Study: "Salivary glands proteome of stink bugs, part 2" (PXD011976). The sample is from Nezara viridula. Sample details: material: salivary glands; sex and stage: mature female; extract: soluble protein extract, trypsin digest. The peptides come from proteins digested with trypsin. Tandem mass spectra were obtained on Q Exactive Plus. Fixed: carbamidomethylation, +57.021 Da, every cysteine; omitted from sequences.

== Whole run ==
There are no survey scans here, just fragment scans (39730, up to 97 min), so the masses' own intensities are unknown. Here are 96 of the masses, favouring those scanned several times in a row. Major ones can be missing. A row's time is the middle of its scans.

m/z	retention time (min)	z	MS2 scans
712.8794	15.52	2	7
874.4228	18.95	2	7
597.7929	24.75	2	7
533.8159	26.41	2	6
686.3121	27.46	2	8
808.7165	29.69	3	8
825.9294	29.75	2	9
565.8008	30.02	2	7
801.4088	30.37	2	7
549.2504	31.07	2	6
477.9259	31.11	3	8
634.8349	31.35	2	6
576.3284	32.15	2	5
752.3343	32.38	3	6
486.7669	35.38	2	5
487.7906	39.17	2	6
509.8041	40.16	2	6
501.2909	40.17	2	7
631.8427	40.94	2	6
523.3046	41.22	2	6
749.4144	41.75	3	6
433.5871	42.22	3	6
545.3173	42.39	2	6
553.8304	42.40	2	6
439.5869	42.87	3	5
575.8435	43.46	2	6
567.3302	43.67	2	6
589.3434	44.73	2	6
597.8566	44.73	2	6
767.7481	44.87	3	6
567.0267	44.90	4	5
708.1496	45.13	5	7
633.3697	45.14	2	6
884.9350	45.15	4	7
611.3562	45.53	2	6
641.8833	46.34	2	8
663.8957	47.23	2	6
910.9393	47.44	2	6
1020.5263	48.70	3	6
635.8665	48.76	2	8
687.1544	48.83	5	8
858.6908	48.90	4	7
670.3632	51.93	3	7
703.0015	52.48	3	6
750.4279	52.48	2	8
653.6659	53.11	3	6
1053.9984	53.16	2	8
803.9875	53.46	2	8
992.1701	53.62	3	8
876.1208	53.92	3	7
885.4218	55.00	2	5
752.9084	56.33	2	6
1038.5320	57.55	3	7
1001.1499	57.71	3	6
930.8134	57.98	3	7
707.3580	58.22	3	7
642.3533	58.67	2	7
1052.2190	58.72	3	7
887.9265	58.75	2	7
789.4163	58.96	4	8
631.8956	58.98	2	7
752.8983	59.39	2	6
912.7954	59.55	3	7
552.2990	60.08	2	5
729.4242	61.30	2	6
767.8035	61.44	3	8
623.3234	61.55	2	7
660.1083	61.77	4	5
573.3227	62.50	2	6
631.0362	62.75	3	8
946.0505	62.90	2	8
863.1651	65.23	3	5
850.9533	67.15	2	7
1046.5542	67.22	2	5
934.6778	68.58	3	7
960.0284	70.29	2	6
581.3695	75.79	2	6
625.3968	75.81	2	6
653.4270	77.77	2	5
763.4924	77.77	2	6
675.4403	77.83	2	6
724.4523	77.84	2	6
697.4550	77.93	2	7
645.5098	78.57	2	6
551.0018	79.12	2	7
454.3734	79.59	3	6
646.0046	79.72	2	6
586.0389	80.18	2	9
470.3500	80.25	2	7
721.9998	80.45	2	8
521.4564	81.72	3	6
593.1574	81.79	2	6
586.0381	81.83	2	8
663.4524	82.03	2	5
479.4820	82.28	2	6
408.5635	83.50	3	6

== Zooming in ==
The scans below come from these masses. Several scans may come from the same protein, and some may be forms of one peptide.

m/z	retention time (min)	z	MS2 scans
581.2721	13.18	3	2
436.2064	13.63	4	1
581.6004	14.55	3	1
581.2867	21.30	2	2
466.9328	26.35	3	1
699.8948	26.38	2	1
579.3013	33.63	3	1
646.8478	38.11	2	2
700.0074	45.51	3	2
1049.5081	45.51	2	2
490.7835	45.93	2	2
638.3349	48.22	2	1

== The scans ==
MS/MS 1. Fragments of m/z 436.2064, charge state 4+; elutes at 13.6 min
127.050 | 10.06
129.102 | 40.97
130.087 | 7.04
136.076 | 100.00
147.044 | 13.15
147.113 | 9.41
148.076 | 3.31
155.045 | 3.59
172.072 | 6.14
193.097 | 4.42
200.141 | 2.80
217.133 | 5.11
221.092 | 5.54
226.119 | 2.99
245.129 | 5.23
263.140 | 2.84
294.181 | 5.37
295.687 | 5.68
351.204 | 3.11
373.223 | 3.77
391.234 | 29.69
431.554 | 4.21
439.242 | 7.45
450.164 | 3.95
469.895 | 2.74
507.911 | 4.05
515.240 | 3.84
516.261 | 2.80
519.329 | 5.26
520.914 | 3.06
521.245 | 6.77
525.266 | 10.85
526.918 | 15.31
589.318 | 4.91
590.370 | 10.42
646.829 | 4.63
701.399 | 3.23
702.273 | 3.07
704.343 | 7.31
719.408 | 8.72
Peaks accounted for: 129.10 [y1-H2O+], 130.09 [y1-NH3+], 136.08 [immonium Y], 147.11 [y1+], 172.07 [internal GN], 193.10 [a2+], 200.14 [internal AK], 217.13 [internal PF-CO], 221.09 [b2+], 245.13 [internal PF], 294.18 [y2+], 295.69 [y5++], 351.20 [y6-H2O++], 373.22 [y3-H2O+], 391.23 [y3+], 431.55 [y12+++], 439.24 [y8++], 450.16 [b4+], 469.90 [y13+++], 507.91 [y14+++], 516.26 [y10-H2O++], 519.33 [y4+], 525.27 [y10++], 526.92 [y15+++], 589.32 [y11++], 590.37 [y5+], 646.83 [y12++], 701.40 [y6-H2O+], 704.34 [y13++], 719.41 [y6+]
Sequence: YGNDDKGDGTEAKPFK (0.99)
From: Asparagine--tRNA ligase, cytoplasmic (NEZAVI_LOCUS14641, A0A9P0HSB9)

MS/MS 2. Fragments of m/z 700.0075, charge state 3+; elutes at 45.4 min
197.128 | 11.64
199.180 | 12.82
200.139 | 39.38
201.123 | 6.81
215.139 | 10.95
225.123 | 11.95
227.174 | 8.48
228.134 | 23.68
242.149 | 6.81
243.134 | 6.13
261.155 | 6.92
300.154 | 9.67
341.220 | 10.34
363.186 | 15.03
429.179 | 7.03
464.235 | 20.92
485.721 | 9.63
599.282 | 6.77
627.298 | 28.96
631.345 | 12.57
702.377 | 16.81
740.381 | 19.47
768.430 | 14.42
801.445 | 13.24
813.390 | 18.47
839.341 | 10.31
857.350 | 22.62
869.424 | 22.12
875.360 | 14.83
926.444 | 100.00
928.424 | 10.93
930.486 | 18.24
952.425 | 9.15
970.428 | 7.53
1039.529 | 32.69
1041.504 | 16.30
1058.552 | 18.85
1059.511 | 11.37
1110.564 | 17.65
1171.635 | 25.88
Peaks accounted for: 201.12 [internal SL], 215.14 [a2+], 225.12 [b2-H2O+], 242.15 [internal ALG], 243.13 [b2+], 300.15 [internal LGE], 363.19 [y3+], 464.24 [y4+], 627.30 [y5+], 740.38 [y6+], 857.35 [b8-H2O+], 869.42 [y7+], 875.36 [b8+], 926.44 [y8+], 970.43 [b9-H2O+], 1039.53 [y9+], 1110.56 [y10+]
Sequence: ELEEDTASLALGELYTSEK (0.99)
From: Asparagine--tRNA ligase, cytoplasmic (NEZAVI_LOCUS14641, A0A9P0HSB9)

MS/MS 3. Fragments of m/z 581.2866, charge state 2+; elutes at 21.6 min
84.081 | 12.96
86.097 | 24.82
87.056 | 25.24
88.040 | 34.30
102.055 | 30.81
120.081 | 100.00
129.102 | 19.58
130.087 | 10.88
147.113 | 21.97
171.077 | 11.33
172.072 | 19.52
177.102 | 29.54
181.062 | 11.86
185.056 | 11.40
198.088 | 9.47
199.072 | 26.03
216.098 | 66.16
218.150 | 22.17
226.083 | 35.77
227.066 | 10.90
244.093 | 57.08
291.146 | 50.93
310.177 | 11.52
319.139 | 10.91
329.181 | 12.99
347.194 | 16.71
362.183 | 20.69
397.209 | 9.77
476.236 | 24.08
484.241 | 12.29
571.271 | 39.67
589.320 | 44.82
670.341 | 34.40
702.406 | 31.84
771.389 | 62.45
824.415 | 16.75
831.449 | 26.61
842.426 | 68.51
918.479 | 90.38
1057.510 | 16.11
Peaks accounted for: 84.08 [immonium K-NH3], 86.10 [immonium L/I], 87.06 [a1+], 102.06 [immonium E], 129.10 [y1-H2O+], 130.09 [y1-NH3+], 147.11 [y1+], 216.10 [a2+], 218.15 [y2+], 226.08 [b2-H2O+], 227.07 [b2-NH3+], 244.09 [b2+], 329.18 [y3-H2O+], 347.19 [y3+], 476.24 [y4+], 589.32 [y5+], 702.41 [y6+], 831.45 [y7+], 918.48 [y8+]
Sequence: NESEILEEAK (0.99)
From: Asparagine--tRNA ligase, cytoplasmic (NEZAVI_LOCUS14641, A0A9P0HSB9)

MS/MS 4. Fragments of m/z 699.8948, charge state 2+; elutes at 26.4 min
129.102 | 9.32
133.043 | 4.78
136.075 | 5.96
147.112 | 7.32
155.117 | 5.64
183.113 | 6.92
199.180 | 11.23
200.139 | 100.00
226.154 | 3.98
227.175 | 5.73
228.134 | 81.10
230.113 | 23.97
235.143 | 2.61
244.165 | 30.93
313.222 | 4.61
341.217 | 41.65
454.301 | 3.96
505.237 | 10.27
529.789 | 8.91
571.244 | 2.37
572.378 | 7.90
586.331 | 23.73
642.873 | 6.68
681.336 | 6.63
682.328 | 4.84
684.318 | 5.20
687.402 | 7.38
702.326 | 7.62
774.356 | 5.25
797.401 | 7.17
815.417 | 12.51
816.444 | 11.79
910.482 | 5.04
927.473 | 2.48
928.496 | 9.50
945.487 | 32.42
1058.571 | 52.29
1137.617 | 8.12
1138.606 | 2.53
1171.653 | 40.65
Peaks accounted for: 129.10 [y1-H2O+], 147.11 [y1+], 199.18 [internal II-CO], 200.14 [a2+], 226.15 [y2-H2O+], 227.18 [internal II], 228.13 [b2+], 244.17 [y2+], 313.22 [a3+], 341.22 [b3+], 454.30 [b4+], 529.79 [y9++], 572.38 [y5+], 586.33 [y10++], 642.87 [y11++], 687.40 [y6+], 816.44 [y7+], 927.47 [y8-H2O+], 945.49 [y8+], 1058.57 [y9+], 1137.62 [b10-H2O+], 1138.61 [b10-NH3+], 1171.65 [y10+]
Sequence: NIIIEEDKSLPK (0.99)
From: Asparagine--tRNA ligase, cytoplasmic (NEZAVI_LOCUS14641, A0A9P0HSB9)

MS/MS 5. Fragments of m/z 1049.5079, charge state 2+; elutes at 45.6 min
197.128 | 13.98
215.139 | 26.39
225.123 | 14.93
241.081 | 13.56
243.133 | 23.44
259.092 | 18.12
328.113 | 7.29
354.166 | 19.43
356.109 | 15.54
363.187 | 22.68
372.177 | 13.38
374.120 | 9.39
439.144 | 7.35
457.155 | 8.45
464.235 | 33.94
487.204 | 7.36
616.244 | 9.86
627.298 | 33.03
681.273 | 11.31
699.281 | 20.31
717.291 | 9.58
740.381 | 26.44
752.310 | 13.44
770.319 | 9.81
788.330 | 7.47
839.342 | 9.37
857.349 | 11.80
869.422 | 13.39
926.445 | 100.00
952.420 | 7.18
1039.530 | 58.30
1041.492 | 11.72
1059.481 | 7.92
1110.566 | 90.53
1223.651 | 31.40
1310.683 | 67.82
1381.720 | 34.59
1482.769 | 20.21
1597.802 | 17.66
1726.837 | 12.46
Same neutral mass as scan 2, at another charge and at about the same time. The peaks in common include scan 2's y3+, y4+, y5+, y6+, y7+, y8+, y9+ and y10+.
Peaks accounted for: 215.14 [a2+], 225.12 [b2-H2O+], 241.08 [internal EE-H2O], 243.13 [b2+], 259.09 [internal EE], 354.17 [b3-H2O+], 356.11 [internal EED-H2O], 363.19 [y3+], 372.18 [b3+], 374.12 [internal EED], 464.24 [y4+], 487.20 [internal LEED], 616.24 [b5+], 627.30 [y5+], 699.28 [b6-H2O+], 717.29 [b6+], 740.38 [y6+], 770.32 [b7-H2O+], 788.33 [b7+], 857.35 [b8-H2O+], 869.42 [y7+], 926.45 [y8+], 1039.53 [y9+], 1059.48 [b10+], 1110.57 [y10+], 1223.65 [y11+], 1310.68 [y12+], 1381.72 [y13+], 1482.77 [y14+], 1597.80 [y15+], 1726.84 [y16+]
Sequence: ELEEDTASLALGELYTSEK (0.99)
From: Asparagine--tRNA ligase, cytoplasmic (NEZAVI_LOCUS14641, A0A9P0HSB9)

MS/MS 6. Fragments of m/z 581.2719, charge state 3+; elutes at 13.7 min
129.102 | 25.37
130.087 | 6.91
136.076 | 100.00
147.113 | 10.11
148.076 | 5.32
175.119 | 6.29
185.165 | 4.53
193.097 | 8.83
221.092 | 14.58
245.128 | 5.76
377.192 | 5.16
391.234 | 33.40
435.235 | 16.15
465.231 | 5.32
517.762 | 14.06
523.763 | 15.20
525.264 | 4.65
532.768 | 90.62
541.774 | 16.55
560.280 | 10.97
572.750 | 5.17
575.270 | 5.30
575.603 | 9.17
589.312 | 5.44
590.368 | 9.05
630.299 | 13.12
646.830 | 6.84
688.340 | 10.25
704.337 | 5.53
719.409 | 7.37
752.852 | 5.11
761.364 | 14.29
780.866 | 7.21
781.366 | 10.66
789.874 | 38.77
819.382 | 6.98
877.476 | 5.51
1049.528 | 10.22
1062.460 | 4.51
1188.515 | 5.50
The same neutral mass as scan 1, in a different charge state and at about the same time. Shared peaks include that scan's y1+, y3+, y5+, y6+, y10++, y11++, y12++ and y13++.
Peaks accounted for: 129.10 [y1-H2O+], 130.09 [y1-NH3+], 136.08 [immonium Y], 147.11 [y1+], 193.10 [a2+], 221.09 [b2+], 245.13 [internal PF], 391.23 [y3+], 525.26 [y10++], 575.27 [prec-H2O+++], 575.60 [prec-NH3+++], 589.31 [y11++], 590.37 [y5+], 646.83 [y12++], 704.34 [y13++], 719.41 [y6+], 752.85 [y14-NH3++], 761.36 [y14++], 780.87 [y15-H2O++], 781.37 [y15-NH3++], 789.87 [y15++], 877.48 [y8+], 1049.53 [y10+]
Sequence: YGNDDKGDGTEAKPFK (0.99)
From: Asparagine--tRNA ligase, cytoplasmic (NEZAVI_LOCUS14641, A0A9P0HSB9)

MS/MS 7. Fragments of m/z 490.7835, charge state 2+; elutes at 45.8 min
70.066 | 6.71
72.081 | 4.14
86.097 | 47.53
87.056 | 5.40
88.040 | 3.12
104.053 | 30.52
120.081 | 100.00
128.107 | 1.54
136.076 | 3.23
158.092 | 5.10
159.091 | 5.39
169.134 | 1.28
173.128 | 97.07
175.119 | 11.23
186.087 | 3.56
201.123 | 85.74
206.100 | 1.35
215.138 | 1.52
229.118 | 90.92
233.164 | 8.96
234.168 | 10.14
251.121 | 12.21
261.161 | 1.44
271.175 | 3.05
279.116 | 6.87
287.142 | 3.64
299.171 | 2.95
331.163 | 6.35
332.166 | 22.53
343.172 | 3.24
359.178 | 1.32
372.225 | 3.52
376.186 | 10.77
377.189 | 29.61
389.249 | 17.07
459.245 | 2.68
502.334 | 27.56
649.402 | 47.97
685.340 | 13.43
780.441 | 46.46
Peaks accounted for: 86.10 [immonium L/I], 104.05 [immonium M], 120.08 [immonium F], 158.09 [y1-NH3+], 173.13 [a2+], 175.12 [y1+], 201.12 [b2+], 215.14 [internal IT], 233.16 [internal FI-CO], 251.12 [internal MF-CO], 261.16 [internal FI], 271.18 [y2-NH3+], 279.12 [internal MF], 332.17 [b3+], 372.23 [y3-NH3+], 389.25 [y3+], 502.33 [y4+], 649.40 [y5+], 780.44 [y6+]
Sequence: SLMFITLR (0.99)
From: Asparagine--tRNA ligase, cytoplasmic (NEZAVI_LOCUS14641, A0A9P0HSB9)

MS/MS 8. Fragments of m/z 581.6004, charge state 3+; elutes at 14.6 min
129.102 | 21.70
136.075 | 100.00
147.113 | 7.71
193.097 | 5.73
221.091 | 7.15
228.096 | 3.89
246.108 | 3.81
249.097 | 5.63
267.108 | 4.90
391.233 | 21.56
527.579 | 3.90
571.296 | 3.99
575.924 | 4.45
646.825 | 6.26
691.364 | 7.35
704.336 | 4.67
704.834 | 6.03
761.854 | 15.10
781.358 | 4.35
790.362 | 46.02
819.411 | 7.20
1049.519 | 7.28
Compared with scan 1, this peptide measures about 0.98 Da heavier. The peaks in common include that scan's b2+, y1+, y3+, y12++ and y13++.
Peaks accounted for: 129.10 [y1-H2O+], 136.08 [immonium Y], 147.11 [y1+], 193.10 [a2+], 221.09 [b2+], 391.23 [y3+], 575.92 [prec-NH3+++], 646.83 [y12++], 704.34 [y13++], 704.83 [y13++ isotope], 761.85 [y14++], 781.36 [y15-H2O++], 790.36 [y15++], 1049.52 [y10+]
Sequence: YGN[Deamidated]DDKGDGTEAKPFK (0.85) / another sequence or form (0.15)
From: Asparagine--tRNA ligase, cytoplasmic (NEZAVI_LOCUS14641, A0A9P0HSB9)

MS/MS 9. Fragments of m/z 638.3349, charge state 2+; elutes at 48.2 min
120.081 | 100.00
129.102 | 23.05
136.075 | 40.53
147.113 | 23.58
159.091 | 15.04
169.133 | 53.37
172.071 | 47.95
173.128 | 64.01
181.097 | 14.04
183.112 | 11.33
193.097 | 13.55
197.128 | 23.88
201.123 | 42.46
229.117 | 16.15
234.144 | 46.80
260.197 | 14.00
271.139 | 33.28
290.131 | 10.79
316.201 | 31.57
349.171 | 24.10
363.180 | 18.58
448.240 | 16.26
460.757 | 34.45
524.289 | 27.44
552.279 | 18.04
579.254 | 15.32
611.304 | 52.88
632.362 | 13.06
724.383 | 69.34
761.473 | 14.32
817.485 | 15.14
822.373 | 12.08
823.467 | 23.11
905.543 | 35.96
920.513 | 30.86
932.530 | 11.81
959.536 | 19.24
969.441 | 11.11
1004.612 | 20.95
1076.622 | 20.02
Peaks accounted for: 120.08 [immonium F], 129.10 [y1-H2O+], 136.08 [immonium Y], 147.11 [y1+], 169.13 [internal PV-CO], 181.10 [a2+], 197.13 [internal PV], 234.14 [y2+], 349.17 [y3+], 448.24 [y4+], 460.76 [y8++], 524.29 [a5+], 552.28 [b5+], 611.30 [y5+], 724.38 [y6+], 920.51 [y8+]
Sequence: [Gln->pyro-Glu]-QPFPVIYVDSK (0.99)
From: Asparagine--tRNA ligase, cytoplasmic (NEZAVI_LOCUS14641, A0A9P0HSB9)

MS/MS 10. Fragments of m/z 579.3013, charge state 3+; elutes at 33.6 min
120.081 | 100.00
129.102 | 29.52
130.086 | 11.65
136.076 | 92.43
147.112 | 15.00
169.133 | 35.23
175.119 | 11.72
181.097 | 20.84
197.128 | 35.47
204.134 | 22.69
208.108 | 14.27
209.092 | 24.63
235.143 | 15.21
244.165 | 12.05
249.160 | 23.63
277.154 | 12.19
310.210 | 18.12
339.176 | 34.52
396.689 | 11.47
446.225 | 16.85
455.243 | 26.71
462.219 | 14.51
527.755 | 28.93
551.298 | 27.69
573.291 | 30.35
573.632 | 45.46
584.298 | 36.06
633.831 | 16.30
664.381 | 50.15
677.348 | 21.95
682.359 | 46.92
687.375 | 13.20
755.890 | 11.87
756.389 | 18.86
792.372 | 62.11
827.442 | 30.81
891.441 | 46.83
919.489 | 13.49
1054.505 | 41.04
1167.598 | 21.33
Peaks accounted for: 120.08 [immonium F], 129.10 [y1-H2O+], 130.09 [y1-NH3+], 136.08 [immonium Y], 147.11 [y1+], 169.13 [internal PV-CO], 197.13 [internal PV], 204.13 [y2+], 208.11 [b2-H2O+], 209.09 [b2-NH3+], 249.16 [internal IY-CO], 277.15 [internal IY], 310.21 [internal PVI], 339.18 [y6++], 396.69 [y7++], 446.23 [y8++], 455.24 [y12+++], 462.22 [y4+], 527.76 [y9++], 551.30 [b5-H2O+], 573.29 [prec-H2O+++], 573.63 [prec-NH3+++], 584.30 [y10++], 633.83 [y11++], 664.38 [b6-H2O+], 677.35 [y6+], 682.36 [y12++], 687.38 [internal PVIYVD], 755.89 [y13++], 756.39 [y13++ isotope], 792.37 [y7+], 827.44 [b7-H2O+], 891.44 [y8+], 1054.51 [y9+], 1167.60 [y10+]
Sequence: QPFPVIYVDSKEEGK (0.99)
From: Asparagine--tRNA ligase, cytoplasmic (NEZAVI_LOCUS14641, A0A9P0HSB9)

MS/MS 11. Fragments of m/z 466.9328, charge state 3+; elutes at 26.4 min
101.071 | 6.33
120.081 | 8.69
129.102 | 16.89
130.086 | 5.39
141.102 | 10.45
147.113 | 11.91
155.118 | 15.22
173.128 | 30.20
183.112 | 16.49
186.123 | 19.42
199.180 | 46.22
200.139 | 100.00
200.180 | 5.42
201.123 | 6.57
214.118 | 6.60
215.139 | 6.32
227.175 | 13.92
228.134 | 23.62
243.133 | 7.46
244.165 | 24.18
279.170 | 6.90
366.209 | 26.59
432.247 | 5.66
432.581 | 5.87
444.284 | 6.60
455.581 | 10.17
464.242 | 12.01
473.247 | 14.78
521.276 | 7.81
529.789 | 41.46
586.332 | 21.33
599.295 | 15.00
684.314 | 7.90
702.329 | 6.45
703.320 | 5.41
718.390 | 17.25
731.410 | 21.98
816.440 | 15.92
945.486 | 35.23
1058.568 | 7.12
The same neutral mass as scan 4, in a different charge state and at about the same time. Shared peaks include scan 4's b2+, y1+, y2+, y7+, y8+, y9+, y9++ and y10++.
Peaks accounted for: 129.10 [y1-H2O+], 130.09 [y1-NH3+], 147.11 [y1+], 173.13 [internal SL-CO], 183.11 [internal SL-H2O], 199.18 [internal II-CO], 200.14 [a2+], 201.12 [internal SL], 215.14 [internal IE-CO], 227.18 [internal II], 228.13 [b2+], 243.13 [internal IE], 244.17 [y2+], 444.28 [y4+], 464.24 [y8-H2O++], 473.25 [y8++], 521.28 [y9-NH3++], 529.79 [y9++], 586.33 [y10++], 816.44 [y7+], 945.49 [y8+], 1058.57 [y9+]
Sequence: NIIIEEDKSLPK (0.99)
From: Asparagine--tRNA ligase, cytoplasmic (NEZAVI_LOCUS14641, A0A9P0HSB9)

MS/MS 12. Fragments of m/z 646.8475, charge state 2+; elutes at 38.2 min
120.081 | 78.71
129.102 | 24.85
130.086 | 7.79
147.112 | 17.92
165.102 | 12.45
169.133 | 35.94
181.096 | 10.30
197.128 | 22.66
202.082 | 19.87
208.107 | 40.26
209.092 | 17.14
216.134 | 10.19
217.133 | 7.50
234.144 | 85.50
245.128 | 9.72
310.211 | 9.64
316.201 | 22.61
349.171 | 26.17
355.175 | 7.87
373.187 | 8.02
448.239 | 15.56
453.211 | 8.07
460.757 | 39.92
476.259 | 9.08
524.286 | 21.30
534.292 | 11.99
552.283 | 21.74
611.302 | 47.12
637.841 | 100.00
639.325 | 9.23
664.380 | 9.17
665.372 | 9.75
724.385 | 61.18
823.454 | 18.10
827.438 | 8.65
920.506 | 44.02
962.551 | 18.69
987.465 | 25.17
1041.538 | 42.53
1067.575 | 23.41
Relative to scan 9, the neutral mass is about 17.03 Da heavier. Shared peaks include that scan's y1+, y2+, y3+, y4+, y5+, y6+, y8+ and y8++.
Peaks accounted for: 120.08 [immonium F], 129.10 [y1-H2O+], 130.09 [y1-NH3+], 147.11 [y1+], 169.13 [internal PV-CO], 197.13 [internal PV], 208.11 [b2-H2O+], 209.09 [b2-NH3+], 216.13 [y2-H2O+], 217.13 [internal PF-CO], 234.14 [y2+], 245.13 [internal PF], 310.21 [internal PVI], 349.17 [y3+], 355.18 [b3-H2O+], 373.19 [b3+], 448.24 [y4+], 453.21 [b4-NH3+], 460.76 [y8++], 534.29 [y9++], 552.28 [b5-NH3+], 611.30 [y5+], 637.84 [prec-H2O++], 664.38 [b6-H2O+], 724.39 [y6+], 823.45 [y7+], 827.44 [b7-H2O+], 920.51 [y8+], 1041.54 [b9-H2O+], 1067.58 [y9+]
Sequence: QPFPVIYVDSK (0.99)
From: Asparagine--tRNA ligase, cytoplasmic (NEZAVI_LOCUS14641, A0A9P0HSB9)

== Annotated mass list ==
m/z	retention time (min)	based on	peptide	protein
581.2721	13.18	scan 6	YGNDDKGDGTEAKPFK	Asparagine--tRNA ligase, cytoplasmic (A0A9P0HSB9)
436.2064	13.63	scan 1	YGNDDKGDGTEAKPFK	Asparagine--tRNA ligase, cytoplasmic (A0A9P0HSB9)
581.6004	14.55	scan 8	YGN[Deamidated]DDKGDGTEAKPFK	Asparagine--tRNA ligase, cytoplasmic (A0A9P0HSB9)
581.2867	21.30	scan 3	NESEILEEAK	Asparagine--tRNA ligase, cytoplasmic (A0A9P0HSB9)
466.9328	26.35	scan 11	NIIIEEDKSLPK	Asparagine--tRNA ligase, cytoplasmic (A0A9P0HSB9)
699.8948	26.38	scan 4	NIIIEEDKSLPK	Asparagine--tRNA ligase, cytoplasmic (A0A9P0HSB9)
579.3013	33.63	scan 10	QPFPVIYVDSKEEGK	Asparagine--tRNA ligase, cytoplasmic (A0A9P0HSB9)
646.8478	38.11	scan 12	QPFPVIYVDSK	Asparagine--tRNA ligase, cytoplasmic (A0A9P0HSB9)
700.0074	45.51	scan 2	ELEEDTASLALGELYTSEK	Asparagine--tRNA ligase, cytoplasmic (A0A9P0HSB9)
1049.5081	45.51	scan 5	ELEEDTASLALGELYTSEK	Asparagine--tRNA ligase, cytoplasmic (A0A9P0HSB9)
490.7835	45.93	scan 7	SLMFITLR	Asparagine--tRNA ligase, cytoplasmic (A0A9P0HSB9)
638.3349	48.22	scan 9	[Gln->pyro-Glu]-QPFPVIYVDSK	Asparagine--tRNA ligase, cytoplasmic (A0A9P0HSB9)

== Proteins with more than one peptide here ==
- Scans 1, 2, 3, 4, 5, 6, 7, 8, 9, 10, 11 and 12: 7 peptides of Asparagine--tRNA ligase, cytoplasmic (NEZAVI_LOCUS14641, A0A9P0HSB9). These scans cover residues 4-38, 50-64, 98-119 and 151-158 of its 556 residues.